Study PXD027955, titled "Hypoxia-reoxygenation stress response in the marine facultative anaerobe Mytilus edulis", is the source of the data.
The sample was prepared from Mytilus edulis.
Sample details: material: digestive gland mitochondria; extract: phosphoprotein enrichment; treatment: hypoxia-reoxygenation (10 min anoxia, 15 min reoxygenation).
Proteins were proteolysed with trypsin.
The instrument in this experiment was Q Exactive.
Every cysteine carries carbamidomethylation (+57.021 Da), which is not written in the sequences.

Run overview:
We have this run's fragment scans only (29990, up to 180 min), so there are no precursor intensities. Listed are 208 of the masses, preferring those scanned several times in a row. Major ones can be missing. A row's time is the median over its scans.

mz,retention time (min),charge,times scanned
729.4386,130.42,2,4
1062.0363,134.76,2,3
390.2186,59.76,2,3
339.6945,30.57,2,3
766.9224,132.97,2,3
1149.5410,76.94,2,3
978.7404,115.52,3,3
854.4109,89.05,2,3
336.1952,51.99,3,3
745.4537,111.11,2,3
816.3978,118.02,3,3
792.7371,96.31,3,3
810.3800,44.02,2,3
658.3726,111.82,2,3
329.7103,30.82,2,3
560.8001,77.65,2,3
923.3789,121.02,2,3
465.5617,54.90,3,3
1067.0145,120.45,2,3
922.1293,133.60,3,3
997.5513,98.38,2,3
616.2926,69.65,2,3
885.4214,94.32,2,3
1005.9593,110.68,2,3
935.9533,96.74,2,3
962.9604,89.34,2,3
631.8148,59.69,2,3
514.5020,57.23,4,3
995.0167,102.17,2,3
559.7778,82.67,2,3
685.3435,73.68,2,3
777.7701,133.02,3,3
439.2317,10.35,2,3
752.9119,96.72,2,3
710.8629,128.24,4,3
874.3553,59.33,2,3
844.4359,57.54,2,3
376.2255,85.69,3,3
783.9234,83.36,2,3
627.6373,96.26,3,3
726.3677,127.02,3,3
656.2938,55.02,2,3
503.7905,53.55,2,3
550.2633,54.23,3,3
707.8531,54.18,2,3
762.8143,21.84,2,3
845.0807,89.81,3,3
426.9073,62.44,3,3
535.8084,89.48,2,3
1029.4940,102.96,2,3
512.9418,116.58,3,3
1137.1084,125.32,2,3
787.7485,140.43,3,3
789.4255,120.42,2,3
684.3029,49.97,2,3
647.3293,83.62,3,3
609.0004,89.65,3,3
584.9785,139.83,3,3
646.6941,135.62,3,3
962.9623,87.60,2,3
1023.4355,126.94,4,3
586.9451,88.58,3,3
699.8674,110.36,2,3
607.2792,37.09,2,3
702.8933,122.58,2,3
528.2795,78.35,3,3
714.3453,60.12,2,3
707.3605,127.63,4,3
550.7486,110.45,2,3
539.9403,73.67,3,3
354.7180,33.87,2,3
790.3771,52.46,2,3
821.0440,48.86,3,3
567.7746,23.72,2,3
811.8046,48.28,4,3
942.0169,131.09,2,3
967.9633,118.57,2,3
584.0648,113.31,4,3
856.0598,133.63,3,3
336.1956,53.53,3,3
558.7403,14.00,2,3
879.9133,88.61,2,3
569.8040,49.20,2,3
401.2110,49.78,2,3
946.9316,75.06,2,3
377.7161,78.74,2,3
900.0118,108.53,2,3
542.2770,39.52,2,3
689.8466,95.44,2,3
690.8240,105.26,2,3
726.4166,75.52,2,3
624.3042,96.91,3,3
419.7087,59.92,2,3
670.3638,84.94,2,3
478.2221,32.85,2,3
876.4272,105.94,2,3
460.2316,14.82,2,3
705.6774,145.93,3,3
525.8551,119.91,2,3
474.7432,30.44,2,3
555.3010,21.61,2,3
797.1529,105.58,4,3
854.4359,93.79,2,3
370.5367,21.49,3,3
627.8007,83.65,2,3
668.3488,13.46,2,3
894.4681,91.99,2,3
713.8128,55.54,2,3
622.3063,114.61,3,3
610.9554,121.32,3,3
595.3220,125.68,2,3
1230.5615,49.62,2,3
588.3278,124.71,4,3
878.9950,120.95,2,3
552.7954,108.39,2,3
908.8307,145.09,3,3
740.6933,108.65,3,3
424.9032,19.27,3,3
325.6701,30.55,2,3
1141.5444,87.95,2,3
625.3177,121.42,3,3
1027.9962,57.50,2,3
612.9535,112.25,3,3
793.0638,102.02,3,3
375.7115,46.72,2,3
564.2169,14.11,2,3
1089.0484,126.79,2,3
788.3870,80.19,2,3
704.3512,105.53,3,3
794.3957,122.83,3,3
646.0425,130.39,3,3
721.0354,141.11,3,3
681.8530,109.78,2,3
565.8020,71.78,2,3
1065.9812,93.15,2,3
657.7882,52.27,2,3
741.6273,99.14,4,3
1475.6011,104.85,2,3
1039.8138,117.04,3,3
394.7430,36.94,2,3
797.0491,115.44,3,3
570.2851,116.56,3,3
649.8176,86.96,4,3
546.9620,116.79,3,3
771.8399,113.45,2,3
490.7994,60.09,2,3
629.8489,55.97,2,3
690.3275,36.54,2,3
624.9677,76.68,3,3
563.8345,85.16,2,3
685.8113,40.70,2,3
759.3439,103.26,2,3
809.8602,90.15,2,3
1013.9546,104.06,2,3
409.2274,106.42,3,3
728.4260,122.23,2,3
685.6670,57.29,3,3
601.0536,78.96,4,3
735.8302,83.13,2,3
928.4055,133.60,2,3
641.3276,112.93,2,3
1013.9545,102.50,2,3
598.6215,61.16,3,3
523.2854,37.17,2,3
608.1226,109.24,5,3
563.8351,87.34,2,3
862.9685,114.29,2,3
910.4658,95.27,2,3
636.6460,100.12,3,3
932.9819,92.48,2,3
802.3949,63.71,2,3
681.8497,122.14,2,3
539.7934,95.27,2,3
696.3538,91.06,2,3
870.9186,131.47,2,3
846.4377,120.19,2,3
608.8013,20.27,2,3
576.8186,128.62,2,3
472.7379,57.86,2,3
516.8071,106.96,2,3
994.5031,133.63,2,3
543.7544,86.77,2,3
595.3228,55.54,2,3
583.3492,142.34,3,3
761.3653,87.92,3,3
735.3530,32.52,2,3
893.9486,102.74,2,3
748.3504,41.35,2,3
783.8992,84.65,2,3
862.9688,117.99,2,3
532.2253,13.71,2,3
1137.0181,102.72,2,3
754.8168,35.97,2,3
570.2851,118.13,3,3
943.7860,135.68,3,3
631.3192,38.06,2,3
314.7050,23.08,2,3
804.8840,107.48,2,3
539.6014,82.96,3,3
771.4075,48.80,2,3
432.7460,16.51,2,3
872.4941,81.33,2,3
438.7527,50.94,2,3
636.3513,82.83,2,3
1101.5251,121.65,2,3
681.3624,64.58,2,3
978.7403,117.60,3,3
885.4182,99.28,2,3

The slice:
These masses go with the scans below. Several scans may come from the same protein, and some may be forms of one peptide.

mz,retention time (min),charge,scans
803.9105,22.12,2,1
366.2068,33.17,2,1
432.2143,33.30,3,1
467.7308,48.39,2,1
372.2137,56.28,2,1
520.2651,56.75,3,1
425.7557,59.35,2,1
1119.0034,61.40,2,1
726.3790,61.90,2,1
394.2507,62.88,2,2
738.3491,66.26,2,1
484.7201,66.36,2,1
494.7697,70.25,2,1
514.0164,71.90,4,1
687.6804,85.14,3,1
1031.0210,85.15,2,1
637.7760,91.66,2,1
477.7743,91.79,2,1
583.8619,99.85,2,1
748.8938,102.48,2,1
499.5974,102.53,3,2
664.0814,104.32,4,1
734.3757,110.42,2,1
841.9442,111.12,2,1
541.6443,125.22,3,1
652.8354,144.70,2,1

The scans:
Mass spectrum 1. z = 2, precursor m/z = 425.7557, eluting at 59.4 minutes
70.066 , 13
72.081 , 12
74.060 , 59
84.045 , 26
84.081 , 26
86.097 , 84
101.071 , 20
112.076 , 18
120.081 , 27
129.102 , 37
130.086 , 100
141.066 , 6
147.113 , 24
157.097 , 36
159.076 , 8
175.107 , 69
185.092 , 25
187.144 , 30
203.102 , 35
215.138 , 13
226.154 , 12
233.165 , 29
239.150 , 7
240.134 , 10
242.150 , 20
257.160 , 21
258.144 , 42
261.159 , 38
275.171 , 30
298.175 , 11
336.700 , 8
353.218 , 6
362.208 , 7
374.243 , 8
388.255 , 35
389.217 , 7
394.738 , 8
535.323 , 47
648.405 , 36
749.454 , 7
Peptide call: TTLFLQK
Confidence in the match: 0.99
Peaks accounted for: [(130.086, "y1-NH3"), (86.097, "imm(L/I)"), (175.107, "a2"), (74.060, "a1"), (535.323, "y4"), (258.144, "y2-NH3"), (261.159, "internal-LF"), (129.102, "y1-H2O"), (648.405, "y5"), (388.255, "y3"), (203.102, "b2"), (187.144, "internal-TL-CO"), (275.171, "y2"), (233.165, "internal-LF-CO"), (120.081, "imm(F)"), (84.045, "imm(Q-NH3)"), (84.081, "imm(K-NH3)"), (185.092, "b2-H2O"), (147.113, "y1"), (257.160, "y2-H2O"), (101.071, "imm(Q)"), (242.150, "internal-LQ"), (215.138, "internal-TL"), (298.175, "b3-H2O"), (374.243, "internal-LFL"), (362.208, "internal-TLF"), (389.217, "internal-FLQ"), (749.454, "y6")]

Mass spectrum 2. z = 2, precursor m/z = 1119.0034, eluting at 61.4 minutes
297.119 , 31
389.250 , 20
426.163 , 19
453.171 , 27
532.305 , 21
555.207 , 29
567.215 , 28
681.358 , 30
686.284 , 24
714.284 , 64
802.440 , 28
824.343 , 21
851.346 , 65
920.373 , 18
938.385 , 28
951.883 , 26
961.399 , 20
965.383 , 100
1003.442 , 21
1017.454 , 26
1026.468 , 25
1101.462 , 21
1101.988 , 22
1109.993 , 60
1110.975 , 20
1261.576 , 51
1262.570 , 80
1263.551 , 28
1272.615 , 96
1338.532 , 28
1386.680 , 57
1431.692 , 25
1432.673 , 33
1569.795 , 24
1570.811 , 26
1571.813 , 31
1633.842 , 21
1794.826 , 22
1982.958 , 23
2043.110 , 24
Peptide call: GEHENFHNPFEHTETNIGK
Confidence in the match: 0.90
Peaks accounted for: [(965.383, "b8"), (1272.615, "y11"), (851.346, "b7"), (714.284, "b6"), (1109.993, "prec-H2O++"), (1386.680, "y12"), (1338.532, "b11"), (567.215, "b5"), (453.171, "b4"), (1017.454, "b17++"), (951.883, "b16-H2O++"), (686.284, "a6"), (532.305, "y5")]

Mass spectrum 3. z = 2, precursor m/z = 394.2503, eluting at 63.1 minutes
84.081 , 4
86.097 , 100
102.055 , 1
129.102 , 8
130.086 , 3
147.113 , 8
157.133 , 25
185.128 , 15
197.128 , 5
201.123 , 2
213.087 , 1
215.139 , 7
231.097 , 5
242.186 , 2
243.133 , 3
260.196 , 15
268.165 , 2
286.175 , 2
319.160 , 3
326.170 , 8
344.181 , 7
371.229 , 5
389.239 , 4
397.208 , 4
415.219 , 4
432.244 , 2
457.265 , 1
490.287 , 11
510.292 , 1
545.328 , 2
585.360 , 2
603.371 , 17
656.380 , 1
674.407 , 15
Peptide call: LALTELK
Confidence in the match: 0.99
Peaks accounted for: [(86.097, "imm(L/I)"), (157.133, "a2"), (603.371, "y5"), (185.128, "b2"), (260.196, "y2"), (674.407, "y6"), (490.287, "y4"), (326.170, "internal-LTE-H2O"), (147.113, "y1"), (129.102, "y1-H2O"), (344.181, "internal-LTE"), (215.139, "internal-LT"), (197.128, "internal-LT-H2O"), (231.097, "internal-TE"), (371.229, "y3-H2O"), (84.081, "imm(K-NH3)"), (415.219, "internal-ALTE"), (389.239, "y3"), (243.133, "internal-EL"), (130.086, "y1-NH3"), (242.186, "y2-H2O"), (286.175, "internal-ALT"), (585.360, "y5-H2O"), (268.165, "internal-ALT-H2O"), (102.055, "imm(E)"), (213.087, "internal-TE-H2O"), (457.265, "internal-LTEL"), (510.292, "b5-H2O")]

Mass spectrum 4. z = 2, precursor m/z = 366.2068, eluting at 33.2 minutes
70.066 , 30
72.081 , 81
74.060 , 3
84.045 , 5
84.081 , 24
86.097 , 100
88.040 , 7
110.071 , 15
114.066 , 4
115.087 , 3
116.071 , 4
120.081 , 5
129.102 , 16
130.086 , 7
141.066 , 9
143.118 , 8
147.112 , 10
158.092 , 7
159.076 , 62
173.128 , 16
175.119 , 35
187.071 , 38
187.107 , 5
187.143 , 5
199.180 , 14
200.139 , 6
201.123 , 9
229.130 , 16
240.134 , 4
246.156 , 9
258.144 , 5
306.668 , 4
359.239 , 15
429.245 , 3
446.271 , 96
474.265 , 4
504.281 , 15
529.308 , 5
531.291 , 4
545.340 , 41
Peptide call: DAVSIAR
Confidence in the match: 0.99
Peaks accounted for: [(86.097, "imm(L/I)"), (446.271, "y4"), (72.081, "imm(V)"), (159.076, "a2"), (545.340, "y5"), (187.071, "b2"), (175.119, "y1"), (173.128, "internal-SI-CO"), (229.130, "y2-NH3"), (359.239, "y3"), (246.156, "y2"), (201.123, "internal-SI"), (158.092, "y1-NH3"), (88.040, "a1"), (187.107, "internal-VS"), (258.144, "a3"), (429.245, "y4-NH3")]

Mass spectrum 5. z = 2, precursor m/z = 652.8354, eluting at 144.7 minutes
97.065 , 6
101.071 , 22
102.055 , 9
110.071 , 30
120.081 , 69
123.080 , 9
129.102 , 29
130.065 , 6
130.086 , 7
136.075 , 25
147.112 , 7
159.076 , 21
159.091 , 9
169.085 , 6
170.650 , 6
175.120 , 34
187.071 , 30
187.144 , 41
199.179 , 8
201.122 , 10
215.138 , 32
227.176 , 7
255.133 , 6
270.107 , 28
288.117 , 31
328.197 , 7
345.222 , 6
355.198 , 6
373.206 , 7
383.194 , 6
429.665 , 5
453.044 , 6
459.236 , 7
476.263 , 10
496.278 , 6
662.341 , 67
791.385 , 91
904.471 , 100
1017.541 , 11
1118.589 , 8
Peptide call: GETLLEWMGIR
Confidence in the match: 0.99
Peaks accounted for: [(904.471, "y7"), (791.385, "y6"), (662.341, "y5"), (187.144, "internal-TL-CO"), (175.120, "y1"), (215.138, "internal-TL"), (288.117, "b3"), (187.071, "b2"), (270.107, "b3-H2O"), (159.076, "a2"), (1017.541, "y8"), (476.263, "y4"), (159.091, "imm(W)"), (102.055, "imm(E)"), (1118.589, "y9"), (199.179, "internal-LL-CO"), (328.197, "y3-NH3"), (459.236, "y4-NH3"), (227.176, "internal-LL"), (383.194, "b4-H2O"), (345.222, "y3"), (496.278, "b5-H2O")]

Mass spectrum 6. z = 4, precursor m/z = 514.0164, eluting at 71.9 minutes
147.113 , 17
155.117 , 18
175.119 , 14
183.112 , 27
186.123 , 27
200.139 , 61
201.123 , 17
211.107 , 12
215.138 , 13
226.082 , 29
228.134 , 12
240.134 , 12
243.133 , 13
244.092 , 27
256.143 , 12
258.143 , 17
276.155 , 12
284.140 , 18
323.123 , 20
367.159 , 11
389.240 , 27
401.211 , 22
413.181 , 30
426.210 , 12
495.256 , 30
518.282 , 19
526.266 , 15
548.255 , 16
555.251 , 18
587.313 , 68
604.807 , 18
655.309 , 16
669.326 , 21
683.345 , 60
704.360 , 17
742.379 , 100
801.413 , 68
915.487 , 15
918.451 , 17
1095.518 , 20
Peptide call: NLENVPGRDEKPWELEK
Confidence in the match: 0.99
Peaks accounted for: [(742.379, "y12++"), (801.413, "y6"), (200.139, "a2"), (683.345, "internal-PGRDEK"), (495.256, "y12+++"), (413.181, "internal-PWE"), (226.082, "internal-EN-H2O"), (389.240, "y3"), (244.092, "internal-EN"), (401.211, "y6++"), (518.282, "y4"), (284.140, "internal-PW"), (555.251, "internal-PGRDE"), (704.360, "y5"), (258.143, "y2-H2O"), (147.113, "y1"), (655.309, "internal-PWELE"), (526.266, "internal-PWEL"), (243.133, "internal-LE"), (215.138, "internal-LE-CO"), (276.155, "y2"), (426.210, "internal-PGRD"), (211.107, "b2-NH3"), (256.143, "internal-PW-CO"), (228.134, "b2")]

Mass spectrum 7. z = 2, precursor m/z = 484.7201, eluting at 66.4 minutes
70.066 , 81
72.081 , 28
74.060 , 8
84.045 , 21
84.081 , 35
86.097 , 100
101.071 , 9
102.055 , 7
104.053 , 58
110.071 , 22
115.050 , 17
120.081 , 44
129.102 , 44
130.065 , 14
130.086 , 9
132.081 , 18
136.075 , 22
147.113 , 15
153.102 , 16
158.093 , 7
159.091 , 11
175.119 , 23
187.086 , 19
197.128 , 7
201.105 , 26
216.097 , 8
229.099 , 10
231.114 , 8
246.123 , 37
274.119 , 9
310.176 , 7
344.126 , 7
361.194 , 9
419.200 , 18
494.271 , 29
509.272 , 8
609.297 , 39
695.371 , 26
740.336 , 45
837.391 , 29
Peptide call: MPMDATFR
Confidence in the match: 0.99
Peaks accounted for: [(70.066, "imm(P)"), (104.053, "imm(M)"), (740.336, "y6"), (120.081, "imm(F)"), (609.297, "y5"), (494.271, "y4"), (837.391, "y7"), (201.105, "a2"), (175.119, "y1"), (419.200, "y7++"), (229.099, "b2"), (74.060, "imm(T)"), (158.093, "y1-NH3"), (344.126, "internal-PMD")]

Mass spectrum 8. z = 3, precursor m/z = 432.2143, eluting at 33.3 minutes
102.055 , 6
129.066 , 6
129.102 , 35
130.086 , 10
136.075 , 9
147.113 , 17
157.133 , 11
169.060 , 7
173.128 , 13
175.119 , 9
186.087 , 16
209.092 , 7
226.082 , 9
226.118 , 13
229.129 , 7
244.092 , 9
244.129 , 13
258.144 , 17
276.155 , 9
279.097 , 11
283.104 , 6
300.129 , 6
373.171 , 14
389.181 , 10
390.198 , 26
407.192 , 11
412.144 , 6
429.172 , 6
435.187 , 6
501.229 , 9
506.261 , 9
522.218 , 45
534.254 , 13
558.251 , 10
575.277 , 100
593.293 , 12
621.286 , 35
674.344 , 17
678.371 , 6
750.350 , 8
Peptide call: DKYDVVGQNEK
Confidence in the match: 0.99
Peaks accounted for: [(575.277, "y5"), (522.218, "b4"), (129.102, "y1-H2O"), (621.286, "b5"), (390.198, "y3"), (258.144, "y2-H2O"), (147.113, "y1"), (674.344, "y6"), (186.087, "internal-GQ"), (373.171, "y3-NH3"), (226.118, "b2-H2O"), (244.129, "b2"), (593.293, "a5"), (407.192, "b3"), (279.097, "internal-YD"), (389.181, "b3-H2O"), (558.251, "y5-NH3"), (130.086, "y1-NH3"), (501.229, "y4-NH3"), (136.075, "imm(Y)"), (506.261, "internal-KYDV"), (276.155, "y2"), (244.092, "internal-NE"), (226.082, "internal-NE-H2O"), (102.055, "imm(E)"), (429.172, "internal-GQNE"), (300.129, "internal-GQN")]

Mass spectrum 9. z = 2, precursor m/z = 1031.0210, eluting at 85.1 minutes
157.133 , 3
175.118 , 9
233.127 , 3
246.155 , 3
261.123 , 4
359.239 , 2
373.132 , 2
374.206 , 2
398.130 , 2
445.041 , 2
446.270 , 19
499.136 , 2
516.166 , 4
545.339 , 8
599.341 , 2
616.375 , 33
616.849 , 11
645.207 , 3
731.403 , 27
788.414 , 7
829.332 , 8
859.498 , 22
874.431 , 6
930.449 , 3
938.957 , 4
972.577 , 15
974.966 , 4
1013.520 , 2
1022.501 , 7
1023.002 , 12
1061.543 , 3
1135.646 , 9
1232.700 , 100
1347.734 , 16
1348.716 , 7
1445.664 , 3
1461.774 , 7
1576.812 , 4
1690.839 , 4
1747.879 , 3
Compared with scan 4, this peptide measures about 1329.63 Da heavier. Recurring here: that scan's y1, y2, y3, y4 and y5.
Peptide call: LAEGDNNDPYLKDAVSIAR
Confidence in the match: 0.99
Peaks accounted for: [(1232.700, "y11"), (616.375, "y6"), (731.403, "y7"), (859.498, "y8"), (446.270, "y4"), (1347.734, "y12"), (972.577, "y9"), (1023.002, "prec-NH3++ isotope"), (616.849, "y11++"), (1135.646, "y10"), (175.118, "y1"), (829.332, "b8"), (545.339, "y5"), (788.414, "y14++"), (1461.774, "y13"), (1022.501, "prec-NH3++"), (874.431, "y16++"), (261.123, "internal-PY"), (938.957, "y17++"), (1690.839, "y15"), (1445.664, "b13"), (233.127, "internal-PY-CO"), (246.155, "y2"), (157.133, "a2"), (930.449, "y17-NH3++"), (1747.879, "y16"), (374.206, "internal-PYL"), (373.132, "internal-AEGD"), (359.239, "y3"), (599.341, "y6-NH3")]

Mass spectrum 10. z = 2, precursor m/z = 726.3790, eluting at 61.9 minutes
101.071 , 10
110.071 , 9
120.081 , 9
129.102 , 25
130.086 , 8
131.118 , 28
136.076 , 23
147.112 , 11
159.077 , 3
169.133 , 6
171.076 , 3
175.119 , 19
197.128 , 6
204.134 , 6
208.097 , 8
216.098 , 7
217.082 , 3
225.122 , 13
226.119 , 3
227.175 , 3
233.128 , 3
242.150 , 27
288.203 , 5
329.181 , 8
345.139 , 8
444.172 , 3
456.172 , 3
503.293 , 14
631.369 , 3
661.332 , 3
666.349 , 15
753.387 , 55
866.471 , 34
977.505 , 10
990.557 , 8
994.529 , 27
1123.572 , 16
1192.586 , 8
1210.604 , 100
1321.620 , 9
Peptide call: LQSEQLSYSQIR
Confidence in the match: 0.99
Peaks accounted for: [(1210.604, "y10"), (753.387, "y6"), (866.471, "y7"), (242.150, "b2"), (994.529, "y8"), (136.076, "imm(Y)"), (175.119, "y1"), (1123.572, "y9"), (666.349, "y5"), (503.293, "y4"), (225.122, "b2-NH3"), (101.071, "imm(Q)"), (977.505, "y8-NH3"), (329.181, "b3"), (345.139, "internal-QSE"), (1192.586, "y10-H2O"), (216.098, "internal-QS"), (288.203, "y2"), (217.082, "internal-SE")]

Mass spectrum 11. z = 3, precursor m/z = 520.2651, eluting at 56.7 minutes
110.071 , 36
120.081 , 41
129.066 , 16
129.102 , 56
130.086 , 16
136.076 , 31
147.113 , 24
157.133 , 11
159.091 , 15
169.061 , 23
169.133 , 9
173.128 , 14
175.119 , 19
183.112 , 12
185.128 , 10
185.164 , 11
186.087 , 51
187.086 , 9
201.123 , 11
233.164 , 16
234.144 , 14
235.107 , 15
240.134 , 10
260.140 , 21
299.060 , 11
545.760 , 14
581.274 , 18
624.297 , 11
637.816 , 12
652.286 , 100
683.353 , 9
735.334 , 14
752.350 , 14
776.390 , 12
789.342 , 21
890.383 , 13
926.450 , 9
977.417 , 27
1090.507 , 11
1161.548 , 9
Peptide call: GQVLALSTHPYGCR
Confidence in the match: 0.99
Peaks accounted for: [(652.286, "y5"), (186.087, "b2"), (110.071, "imm(H)"), (136.076, "imm(Y)"), (977.417, "y8"), (169.061, "b2-NH3"), (789.342, "y6"), (175.119, "y1"), (581.274, "y10++"), (173.128, "internal-LS-CO"), (545.760, "y9++"), (890.383, "y7"), (637.816, "y11++"), (183.112, "internal-LS-H2O"), (157.133, "internal-LA-CO"), (1090.507, "y9"), (201.123, "internal-LS"), (185.128, "internal-LA"), (1161.548, "y10")]

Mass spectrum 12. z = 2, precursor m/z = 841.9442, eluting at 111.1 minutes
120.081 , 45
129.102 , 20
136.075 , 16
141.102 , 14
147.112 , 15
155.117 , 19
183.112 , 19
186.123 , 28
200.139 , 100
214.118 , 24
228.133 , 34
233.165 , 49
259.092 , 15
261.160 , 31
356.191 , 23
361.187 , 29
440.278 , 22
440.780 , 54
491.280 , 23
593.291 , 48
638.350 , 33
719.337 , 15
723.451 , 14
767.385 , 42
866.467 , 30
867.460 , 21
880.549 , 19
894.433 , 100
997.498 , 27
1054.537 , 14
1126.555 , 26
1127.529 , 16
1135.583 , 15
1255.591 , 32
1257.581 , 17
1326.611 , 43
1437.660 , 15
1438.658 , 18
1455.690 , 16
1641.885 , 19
Peptide call: FIVSTGAIPGFPEGYK
Confidence in the match: 0.85
Peaks accounted for: [(894.433, "y8"), (233.165, "a2"), (593.291, "y5"), (120.081, "imm(F)"), (261.160, "b2"), (129.102, "y1-H2O"), (136.075, "imm(Y)"), (147.112, "y1"), (1135.583, "y11")]
Likely interfering peptide: NIQAEEMVEFSSGLK/2 at m/z 841.41, with b2 228.133, b3 356.191, y5 491.280, y6 638.350, y9 997.498, y11 1255.591

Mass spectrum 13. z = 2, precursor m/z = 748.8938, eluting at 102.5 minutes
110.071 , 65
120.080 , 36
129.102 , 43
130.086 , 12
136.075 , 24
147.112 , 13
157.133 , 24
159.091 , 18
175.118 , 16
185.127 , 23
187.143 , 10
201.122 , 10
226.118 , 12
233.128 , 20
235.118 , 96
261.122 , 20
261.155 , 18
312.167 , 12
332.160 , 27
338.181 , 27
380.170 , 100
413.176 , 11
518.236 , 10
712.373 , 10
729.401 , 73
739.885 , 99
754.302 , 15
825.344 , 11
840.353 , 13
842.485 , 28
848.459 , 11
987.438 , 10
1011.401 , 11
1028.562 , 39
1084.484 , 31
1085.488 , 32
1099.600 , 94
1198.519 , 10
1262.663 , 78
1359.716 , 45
Peptide call: HPYAWLPFGVGPR
Confidence in the match: 0.99
Peaks accounted for: [(380.170, "b3-H2O"), (739.885, "prec-H2O++"), (235.118, "b2"), (1099.600, "y10"), (1262.663, "y11"), (729.401, "y7"), (110.071, "imm(H)"), (1359.716, "y12"), (1028.562, "y9"), (120.080, "imm(F)"), (842.485, "y8"), (332.160, "internal-PYA"), (136.075, "imm(Y)"), (261.122, "internal-PY"), (233.128, "internal-PY-CO"), (159.091, "imm(W)"), (175.118, "y1"), (312.167, "y3-NH3"), (518.236, "internal-PYAW"), (712.373, "y7-NH3")]

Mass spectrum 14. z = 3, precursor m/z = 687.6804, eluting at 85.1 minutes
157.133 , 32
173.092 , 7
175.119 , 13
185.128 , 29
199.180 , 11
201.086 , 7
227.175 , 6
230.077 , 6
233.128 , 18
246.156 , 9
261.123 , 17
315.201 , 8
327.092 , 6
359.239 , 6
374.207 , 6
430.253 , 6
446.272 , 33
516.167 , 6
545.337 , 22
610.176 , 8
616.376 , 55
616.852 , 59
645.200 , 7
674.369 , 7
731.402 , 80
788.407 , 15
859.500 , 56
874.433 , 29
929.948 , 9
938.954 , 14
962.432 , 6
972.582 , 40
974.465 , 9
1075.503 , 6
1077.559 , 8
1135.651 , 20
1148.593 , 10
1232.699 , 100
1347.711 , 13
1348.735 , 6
The same neutral mass as scan 9, at another charge and at about the same time. Shared peaks include that scan's y8, y9, y10, y11, y11++, y14++, y16++ and y17++.
Peptide call: LAEGDNNDPYLKDAVSIAR
Confidence in the match: 0.99
Peaks accounted for: [(1232.699, "y11"), (731.402, "y7"), (616.852, "y11++"), (859.500, "y8"), (616.376, "y6"), (972.582, "y9"), (446.272, "y4"), (157.133, "a2"), (185.128, "b2"), (874.433, "y16++"), (545.337, "y5"), (1135.651, "y10"), (233.128, "internal-PY-CO"), (261.123, "internal-PY"), (788.407, "y14++"), (938.954, "y17++"), (175.119, "y1"), (929.948, "y17-H2O++"), (974.465, "y18++"), (246.156, "y2"), (201.086, "internal-AE"), (674.369, "y12++"), (173.092, "internal-AE-CO"), (374.207, "internal-PYL"), (359.239, "y3"), (430.253, "y8++"), (230.077, "internal-DN")]

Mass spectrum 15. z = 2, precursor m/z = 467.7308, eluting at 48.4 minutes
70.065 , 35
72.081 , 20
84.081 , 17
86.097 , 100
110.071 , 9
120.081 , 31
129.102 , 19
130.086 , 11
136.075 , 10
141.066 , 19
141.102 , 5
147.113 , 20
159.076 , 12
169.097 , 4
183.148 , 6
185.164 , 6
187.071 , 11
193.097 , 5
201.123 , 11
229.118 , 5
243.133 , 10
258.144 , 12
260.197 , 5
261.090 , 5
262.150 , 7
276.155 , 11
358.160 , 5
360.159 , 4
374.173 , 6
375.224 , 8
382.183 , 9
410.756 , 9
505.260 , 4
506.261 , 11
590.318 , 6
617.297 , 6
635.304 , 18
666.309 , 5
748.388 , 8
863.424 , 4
Peptide call: ADIEMVEK
Confidence in the match: 0.99
Peaks accounted for: [(86.097, "imm(L/I)"), (72.081, "imm(V)"), (147.113, "y1"), (129.102, "y1-H2O"), (635.304, "y5"), (84.081, "imm(K-NH3)"), (258.144, "y2-H2O"), (159.076, "a2"), (276.155, "y2"), (201.123, "internal-DI-CO"), (506.261, "y4"), (130.086, "y1-NH3"), (187.071, "b2"), (243.133, "internal-IE"), (748.388, "y6"), (375.224, "y3"), (374.173, "internal-IEM"), (617.297, "y5-H2O"), (261.090, "internal-EM"), (229.118, "internal-DI"), (358.160, "internal-DIE"), (863.424, "y7"), (360.159, "internal-EMV")]

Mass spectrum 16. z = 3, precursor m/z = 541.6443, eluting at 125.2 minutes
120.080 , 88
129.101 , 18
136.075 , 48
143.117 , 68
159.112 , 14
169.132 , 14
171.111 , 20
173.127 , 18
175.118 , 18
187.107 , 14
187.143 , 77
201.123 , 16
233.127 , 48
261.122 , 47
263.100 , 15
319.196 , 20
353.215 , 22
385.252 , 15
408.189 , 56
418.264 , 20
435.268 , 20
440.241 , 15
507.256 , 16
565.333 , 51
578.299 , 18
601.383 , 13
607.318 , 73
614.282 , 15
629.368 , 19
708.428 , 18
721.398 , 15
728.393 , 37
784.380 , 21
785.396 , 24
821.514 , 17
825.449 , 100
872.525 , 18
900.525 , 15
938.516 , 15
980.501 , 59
Peptide call: GITVQSVLPYFVATK
Confidence in the match: 0.90
Peaks accounted for: [(825.449, "y7"), (120.080, "imm(F)"), (143.117, "a2"), (408.189, "internal-PYF"), (565.333, "y5"), (136.075, "imm(Y)"), (728.393, "y6"), (353.215, "b4-H2O"), (418.264, "y4"), (171.111, "b2"), (319.196, "y3"), (129.101, "y1-H2O"), (507.256, "internal-PYFV"), (201.123, "y4-NH3++")]

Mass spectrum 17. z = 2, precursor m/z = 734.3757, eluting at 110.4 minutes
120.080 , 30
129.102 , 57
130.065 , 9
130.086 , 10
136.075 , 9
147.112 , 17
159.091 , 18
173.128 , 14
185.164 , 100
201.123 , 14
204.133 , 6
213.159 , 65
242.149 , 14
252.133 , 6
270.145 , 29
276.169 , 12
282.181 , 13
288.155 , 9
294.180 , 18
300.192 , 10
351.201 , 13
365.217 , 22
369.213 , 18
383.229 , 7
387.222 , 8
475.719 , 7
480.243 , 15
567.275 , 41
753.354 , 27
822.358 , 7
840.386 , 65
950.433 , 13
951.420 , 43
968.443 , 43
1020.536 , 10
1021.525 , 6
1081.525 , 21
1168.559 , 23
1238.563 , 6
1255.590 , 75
Peptide call: VLSSIQSWSDAFK
Confidence in the match: 0.99
Peaks accounted for: [(185.164, "a2"), (1255.590, "y11"), (213.159, "b2"), (840.386, "y7"), (129.102, "y1-H2O"), (968.443, "y8"), (951.420, "y8-NH3"), (567.275, "y5"), (120.080, "imm(F)"), (270.145, "internal-LSS-H2O"), (753.354, "y6"), (1168.559, "y10"), (365.217, "y3"), (1081.525, "y9"), (159.091, "imm(W)"), (369.213, "b4-H2O"), (294.180, "y2"), (147.112, "y1"), (480.243, "y4"), (173.128, "internal-LS-CO"), (201.123, "internal-LS"), (242.149, "internal-IQ"), (950.433, "y8-H2O"), (282.181, "b3-H2O"), (276.169, "y2-H2O"), (130.086, "y1-NH3"), (300.192, "b3"), (288.155, "internal-LSS"), (387.222, "b4"), (475.719, "y8-H2O++"), (1238.563, "y11-NH3")]

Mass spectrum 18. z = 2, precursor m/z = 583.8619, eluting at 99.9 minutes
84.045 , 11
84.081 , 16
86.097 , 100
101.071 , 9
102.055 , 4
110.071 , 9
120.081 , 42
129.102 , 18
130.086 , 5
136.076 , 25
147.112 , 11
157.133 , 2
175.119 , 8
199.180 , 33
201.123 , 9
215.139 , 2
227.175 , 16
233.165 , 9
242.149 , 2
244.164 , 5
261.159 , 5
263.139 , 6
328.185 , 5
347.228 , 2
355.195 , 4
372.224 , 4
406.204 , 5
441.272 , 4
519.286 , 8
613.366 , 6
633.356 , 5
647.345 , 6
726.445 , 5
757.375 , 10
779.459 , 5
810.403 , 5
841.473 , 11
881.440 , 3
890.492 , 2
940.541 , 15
Peptide call: LIVDILQQPK
Confidence in the match: 0.99
Peaks accounted for: [(86.097, "imm(L/I)"), (199.180, "a2"), (129.102, "y1-H2O"), (227.175, "b2"), (84.081, "imm(K-NH3)"), (940.541, "y8"), (84.045, "imm(Q-NH3)"), (147.112, "y1"), (841.473, "y7"), (101.071, "imm(Q)"), (613.366, "y5"), (726.445, "y6"), (244.164, "y2"), (130.086, "y1-NH3"), (328.185, "internal-IVD"), (441.272, "b4"), (355.195, "y3-NH3"), (372.224, "y3"), (242.149, "internal-LQ")]

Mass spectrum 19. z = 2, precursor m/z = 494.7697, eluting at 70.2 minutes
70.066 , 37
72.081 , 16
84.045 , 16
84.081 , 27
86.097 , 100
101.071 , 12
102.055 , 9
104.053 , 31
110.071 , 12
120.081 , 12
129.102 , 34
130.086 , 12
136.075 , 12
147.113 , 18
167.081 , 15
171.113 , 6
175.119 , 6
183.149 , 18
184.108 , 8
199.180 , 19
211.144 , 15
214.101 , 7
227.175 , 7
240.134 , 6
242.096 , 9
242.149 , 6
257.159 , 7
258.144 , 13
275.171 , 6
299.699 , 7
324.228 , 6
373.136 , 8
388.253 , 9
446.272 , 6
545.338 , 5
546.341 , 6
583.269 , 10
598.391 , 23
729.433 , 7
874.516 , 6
Peptide call: QMMPLLQK
Confidence in the match: 0.99
Peaks accounted for: [(86.097, "imm(L/I)"), (70.066, "imm(P)"), (129.102, "y1-H2O"), (104.053, "imm(M)"), (84.081, "imm(K-NH3)"), (598.391, "y5"), (199.180, "internal-LL-CO"), (147.113, "y1"), (183.149, "internal-PL-CO"), (84.045, "imm(Q-NH3)"), (211.144, "internal-PL"), (258.144, "y2-NH3"), (101.071, "a1"), (130.086, "y1-NH3"), (583.269, "b5-H2O"), (242.096, "b2-H2O"), (388.253, "y3"), (373.136, "b3-H2O"), (299.699, "y5++"), (227.175, "internal-LL"), (729.433, "y6"), (257.159, "y2-H2O"), (324.228, "internal-PLL"), (242.149, "internal-LQ"), (275.171, "y2")]

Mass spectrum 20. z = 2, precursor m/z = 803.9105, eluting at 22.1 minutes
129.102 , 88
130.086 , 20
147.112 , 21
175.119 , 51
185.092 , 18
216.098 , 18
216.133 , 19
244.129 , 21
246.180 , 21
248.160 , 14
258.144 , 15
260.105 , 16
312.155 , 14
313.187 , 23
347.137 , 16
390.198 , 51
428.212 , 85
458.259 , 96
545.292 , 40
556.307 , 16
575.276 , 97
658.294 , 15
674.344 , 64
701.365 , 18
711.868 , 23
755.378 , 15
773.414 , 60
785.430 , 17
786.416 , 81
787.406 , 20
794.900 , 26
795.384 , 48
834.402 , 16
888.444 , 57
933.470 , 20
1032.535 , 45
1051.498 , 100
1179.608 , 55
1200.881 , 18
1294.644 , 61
Relative to scan 8, this peptide measures about 312.19 Da heavier. The peaks in common include that scan's y1, y3, y5 and y6. Moved by the same mass: that scan's b2 to 556.307 (b5 here), b4 to 834.402 (b7 here), b5 to 933.470 (b8 here).
Peptide call: PSKDKYDVVGQNEK
Confidence in the match: 0.99
Peaks accounted for: [(1051.498, "y9"), (575.276, "y5"), (129.102, "y1-H2O"), (428.212, "b4"), (674.344, "y6"), (1294.644, "y11"), (773.414, "y7"), (888.444, "y8"), (1179.608, "y10"), (390.198, "y3"), (795.384, "prec-NH3++"), (1032.535, "b9"), (545.292, "b10++"), (794.900, "prec-H2O++"), (711.868, "y12++"), (313.187, "b3"), (147.112, "y1"), (244.129, "internal-KD"), (130.086, "y1-NH3"), (933.470, "b8"), (216.133, "internal-SK"), (185.092, "b2"), (701.365, "b6-H2O"), (556.307, "b5"), (834.402, "b7"), (258.144, "y2-H2O"), (755.378, "y13++")]

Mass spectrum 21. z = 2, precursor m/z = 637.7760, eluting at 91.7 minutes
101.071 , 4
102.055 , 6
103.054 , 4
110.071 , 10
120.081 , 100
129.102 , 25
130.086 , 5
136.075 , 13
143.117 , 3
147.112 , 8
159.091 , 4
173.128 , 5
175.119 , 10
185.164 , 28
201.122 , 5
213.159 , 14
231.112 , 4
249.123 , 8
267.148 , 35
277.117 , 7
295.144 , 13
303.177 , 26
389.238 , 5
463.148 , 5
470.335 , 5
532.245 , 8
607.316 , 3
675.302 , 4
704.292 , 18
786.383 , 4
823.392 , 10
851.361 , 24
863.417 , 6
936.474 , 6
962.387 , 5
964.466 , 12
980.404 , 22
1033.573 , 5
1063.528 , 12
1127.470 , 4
Peptide call: FFEFGDNDQR
Confidence in the match: 0.99
Peaks accounted for: [(120.081, "imm(F)"), (267.148, "a2"), (303.177, "y2"), (851.361, "y7"), (980.404, "y8"), (704.292, "y6"), (295.144, "b2"), (175.119, "y1"), (249.123, "internal-FE-CO"), (532.245, "y4"), (277.117, "internal-FE"), (102.055, "imm(E)"), (962.387, "y8-H2O"), (1127.470, "y9"), (101.071, "imm(Q)")]

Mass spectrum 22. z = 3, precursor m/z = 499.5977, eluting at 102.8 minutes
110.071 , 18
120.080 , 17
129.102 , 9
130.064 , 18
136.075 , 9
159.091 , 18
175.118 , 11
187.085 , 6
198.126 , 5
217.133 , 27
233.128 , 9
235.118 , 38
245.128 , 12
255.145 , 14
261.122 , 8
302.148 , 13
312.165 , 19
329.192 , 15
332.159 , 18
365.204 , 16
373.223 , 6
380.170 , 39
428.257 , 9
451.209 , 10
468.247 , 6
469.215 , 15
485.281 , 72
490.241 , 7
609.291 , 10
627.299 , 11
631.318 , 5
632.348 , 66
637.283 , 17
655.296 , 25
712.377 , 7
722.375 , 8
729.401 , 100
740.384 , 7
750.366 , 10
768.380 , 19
The same neutral mass as scan 13, at another charge and at about the same time. Recurring here: that scan's b2, y1 and y7.
Peptide call: HPYAWLPFGVGPR
Confidence in the match: 0.99
Peaks accounted for: [(729.401, "y7"), (485.281, "y5"), (632.348, "y6"), (380.170, "b3-H2O"), (235.118, "b2"), (217.133, "internal-PF-CO"), (655.296, "b5"), (312.165, "y3-NH3"), (768.380, "b6"), (159.091, "imm(W)"), (110.071, "imm(H)"), (332.159, "internal-PYA"), (637.283, "b5-H2O"), (120.080, "imm(F)"), (365.204, "y7++"), (329.192, "y3"), (469.215, "b4"), (255.145, "y2-NH3"), (302.148, "internal-PFG"), (245.128, "internal-PF"), (627.299, "a5"), (175.118, "y1"), (750.366, "b6-H2O"), (451.209, "b4-H2O"), (428.257, "y4"), (233.128, "internal-PY-CO"), (136.075, "imm(Y)"), (261.122, "internal-PY"), (712.377, "y7-NH3"), (740.384, "a6"), (631.318, "internal-PYAWL")]

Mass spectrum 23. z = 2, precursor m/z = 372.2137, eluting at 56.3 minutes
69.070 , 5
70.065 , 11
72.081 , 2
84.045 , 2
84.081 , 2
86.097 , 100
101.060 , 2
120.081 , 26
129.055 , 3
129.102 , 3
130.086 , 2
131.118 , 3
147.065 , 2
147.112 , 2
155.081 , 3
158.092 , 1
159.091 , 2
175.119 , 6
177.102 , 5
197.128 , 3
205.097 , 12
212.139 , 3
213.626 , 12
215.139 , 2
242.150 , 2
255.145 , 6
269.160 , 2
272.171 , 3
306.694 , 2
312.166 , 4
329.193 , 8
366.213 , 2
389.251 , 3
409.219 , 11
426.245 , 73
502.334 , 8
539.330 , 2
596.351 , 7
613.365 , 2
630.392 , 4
Peptide call: FGIPGPR
Confidence in the match: 0.98
Peaks accounted for: [(86.097, "imm(L/I)"), (426.245, "y4"), (120.081, "imm(F)"), (213.626, "y4++"), (205.097, "b2"), (70.065, "imm(P)"), (409.219, "y4-NH3"), (329.193, "y3"), (596.351, "y6"), (175.119, "y1"), (255.145, "y2-NH3"), (177.102, "a2"), (312.166, "y3-NH3"), (272.171, "y2"), (155.081, "internal-PG"), (539.330, "y5"), (158.092, "y1-NH3")]

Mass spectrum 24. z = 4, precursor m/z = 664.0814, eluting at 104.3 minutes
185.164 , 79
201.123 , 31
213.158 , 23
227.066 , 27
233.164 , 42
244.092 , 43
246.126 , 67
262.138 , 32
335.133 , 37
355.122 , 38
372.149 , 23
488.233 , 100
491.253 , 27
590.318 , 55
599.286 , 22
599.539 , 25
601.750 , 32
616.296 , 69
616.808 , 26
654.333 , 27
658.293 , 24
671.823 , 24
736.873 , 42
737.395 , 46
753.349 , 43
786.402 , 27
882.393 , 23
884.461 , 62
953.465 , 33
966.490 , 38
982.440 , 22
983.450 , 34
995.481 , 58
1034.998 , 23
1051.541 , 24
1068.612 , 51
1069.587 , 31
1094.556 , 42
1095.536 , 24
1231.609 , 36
Peptide call: LVQDQYGNYVIQHVLEHGAPEDK isolated at M+1
Confidence in the match: 0.95
Peaks accounted for: [(488.233, "y4"), (185.164, "a2"), (616.296, "y6"), (995.481, "y9"), (753.349, "y7"), (244.092, "internal-QD"), (1094.556, "y10"), (736.873, "y13++"), (335.133, "internal-YGN"), (1231.609, "y11"), (953.465, "y17++"), (262.138, "y2"), (786.402, "y14++"), (671.823, "y12-NH3++"), (213.158, "b2"), (372.149, "internal-QDQ"), (1034.998, "y18++"), (882.393, "y8")]

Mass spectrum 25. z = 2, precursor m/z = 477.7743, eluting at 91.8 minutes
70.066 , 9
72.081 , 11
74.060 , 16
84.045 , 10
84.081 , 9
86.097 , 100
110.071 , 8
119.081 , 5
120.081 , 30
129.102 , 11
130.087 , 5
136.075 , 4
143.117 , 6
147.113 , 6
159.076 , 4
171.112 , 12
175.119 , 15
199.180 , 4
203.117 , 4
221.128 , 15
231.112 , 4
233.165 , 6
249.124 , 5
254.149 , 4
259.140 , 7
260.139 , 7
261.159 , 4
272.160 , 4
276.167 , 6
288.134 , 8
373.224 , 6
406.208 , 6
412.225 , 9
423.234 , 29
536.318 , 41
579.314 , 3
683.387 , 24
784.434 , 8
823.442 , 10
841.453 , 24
Peptide call: LGTFLFTR
Confidence in the match: 0.99
Peaks accounted for: [(86.097, "imm(L/I)"), (536.318, "y4"), (120.081, "imm(F)"), (423.234, "y3"), (683.387, "y5"), (841.453, "y7"), (74.060, "imm(T)"), (175.119, "y1"), (221.128, "internal-TF-CO"), (171.112, "b2"), (823.442, "y7-H2O"), (412.225, "y7-H2O++"), (784.434, "y6"), (259.140, "y2-NH3"), (276.167, "y2"), (143.117, "a2"), (233.165, "internal-FL-CO"), (406.208, "y3-NH3"), (249.124, "internal-TF"), (254.149, "b3-H2O"), (159.076, "internal-GT"), (261.159, "internal-FL"), (272.160, "b3"), (231.112, "internal-TF-H2O")]

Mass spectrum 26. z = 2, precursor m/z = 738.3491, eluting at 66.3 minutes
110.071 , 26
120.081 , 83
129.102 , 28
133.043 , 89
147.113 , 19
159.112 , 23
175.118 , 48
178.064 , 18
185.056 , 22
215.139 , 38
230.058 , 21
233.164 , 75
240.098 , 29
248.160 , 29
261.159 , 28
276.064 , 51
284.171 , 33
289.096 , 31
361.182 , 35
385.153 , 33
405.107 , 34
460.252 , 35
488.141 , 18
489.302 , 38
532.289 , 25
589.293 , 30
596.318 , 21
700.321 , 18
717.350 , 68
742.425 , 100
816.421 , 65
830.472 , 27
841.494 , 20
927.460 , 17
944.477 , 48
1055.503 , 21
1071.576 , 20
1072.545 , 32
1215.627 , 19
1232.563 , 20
Peptide call: CDETEVPITFHK
Confidence in the match: 0.95
Peaks accounted for: [(742.425, "y6"), (133.043, "a1"), (120.081, "imm(F)"), (276.064, "b2"), (405.107, "b3"), (284.171, "y2"), (129.102, "y1-H2O"), (110.071, "imm(H)"), (532.289, "y4"), (596.318, "internal-PITFH"), (841.494, "y7"), (1071.576, "y9"), (147.113, "y1"), (488.141, "b4-H2O")]
Likely interfering peptide: ELCQQVQEVADR/2 at m/z 737.85, with y1 175.118, y3 361.182, y4 460.252, y5 589.293, y6 717.350, y7 816.421, y8 944.477, y10 1232.563

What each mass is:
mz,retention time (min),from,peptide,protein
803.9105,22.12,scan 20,PSKDKYDVVGQNEK,SLC7A8 (A0A8S3PUT1)
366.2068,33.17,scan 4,DAVSIAR,CYP3A (A0A8S3QVL4)
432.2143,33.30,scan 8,DKYDVVGQNEK,SLC7A8 (A0A8S3PUT1)
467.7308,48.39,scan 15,ADIEMVEK,CYP3A (A0A8S3QVL4)
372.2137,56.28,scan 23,FGIPGPR,CYP3A (A0A8S3QVL4)
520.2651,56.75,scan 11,GQVLALSTHPYGCR,PUM (A0A8S3S5Q0)
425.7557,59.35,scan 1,TTLFLQK,SLC7A8 (A0A8S3PUT1)
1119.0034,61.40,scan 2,GEHENFHNPFEHTETNIGK,SLC7A8 (A0A8S3PUT1)
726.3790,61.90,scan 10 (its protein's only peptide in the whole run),LQSEQLSYSQIR,SLC25A39_40 (A0A8S3RIJ5) (rests on one peptide)
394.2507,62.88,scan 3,LALTELK,CYP3A (A0A8S3QVL4)
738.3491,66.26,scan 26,CDETEVPITFHK,CYP3A (A0A8S3QVL4)
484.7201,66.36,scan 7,MPMDATFR,NDUFB6 (A0A8S3R5L2)
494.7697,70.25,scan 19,QMMPLLQK,CYP3A (A0A8S3QVL4)
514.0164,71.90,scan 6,NLENVPGRDEKPWELEK,NDUFB6 (A0A8S3R5L2)
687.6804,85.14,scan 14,LAEGDNNDPYLKDAVSIAR,CYP3A (A0A8S3QVL4)
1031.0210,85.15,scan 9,LAEGDNNDPYLKDAVSIAR,CYP3A (A0A8S3QVL4)
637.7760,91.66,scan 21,FFEFGDNDQR,PUM (A0A8S3S5Q0)
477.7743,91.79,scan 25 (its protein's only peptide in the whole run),LGTFLFTR,"Cytochrome c-b,Cytochrome c, somatic B,Cytochrome c, testis-specific,Cytochrome c,Cytochrome c 2,Cytochrome c, somatic,Cytochrome c iso-1/iso-2,Cytochrome c-2,Cytochrome c, somatic A (A0A8S3SRS5) (rests on one peptide)"
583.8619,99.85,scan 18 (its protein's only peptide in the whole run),LIVDILQQPK,SNX14 (A0A8S3R6C4) (rests on one peptide)
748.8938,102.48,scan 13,HPYAWLPFGVGPR,CYP3A (A0A8S3QVL4)
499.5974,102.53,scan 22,HPYAWLPFGVGPR,CYP3A (A0A8S3QVL4)
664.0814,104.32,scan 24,LVQDQYGNYVIQHVLEHGAPEDK isolated at M+1,PUM (A0A8S3S5Q0)
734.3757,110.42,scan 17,VLSSIQSWSDAFK,"TOM1-like protein 2,Target of Myb protein 1,TOM1-like protein 1 (A0A8S3UB76)"
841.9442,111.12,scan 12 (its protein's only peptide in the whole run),FIVSTGAIPGFPEGYK,Cytochrome b561 domain-containing protein (A0A8S3SIF0) (rests on one peptide)
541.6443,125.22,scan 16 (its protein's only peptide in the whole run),GITVQSVLPYFVATK,HSD17B12 (A0A8S3RWR4) (rests on one peptide)
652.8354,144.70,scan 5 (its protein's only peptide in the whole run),GETLLEWMGIR,CAAX prenyl protease 2 (A0A8S3RCM5) (rests on one peptide)

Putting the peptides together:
- Scans 1, 2, 8 and 20: 4 peptides of SLC7A8 (MEDL_2940, A0A8S3PUT1). These scans cover residues 2-15, 210-228 and 478-484 of its 506 residues.
- Scans 3, 4, 9, 13, 14, 15, 19, 22, 23 and 26: 8 peptides of CYP3A (MEDL_13634, A0A8S3QVL4). These scans cover residues 37-43, 62-69, 107-125, 147-154, 443-455, 462-468 and 483-494 of its 577 residues.
- Scans 6 and 7: 2 peptides of NDUFB6 (MEDL_17043, A0A8S3R5L2). These scans cover residues 5-21 and 99-106 of its 201 residues.
- Scans 11, 21 and 24: 3 peptides of PUM (MEDL_30885, A0A8S3S5Q0). These scans cover residues 809-818, 899-912 and 940-962 of its 983 residues.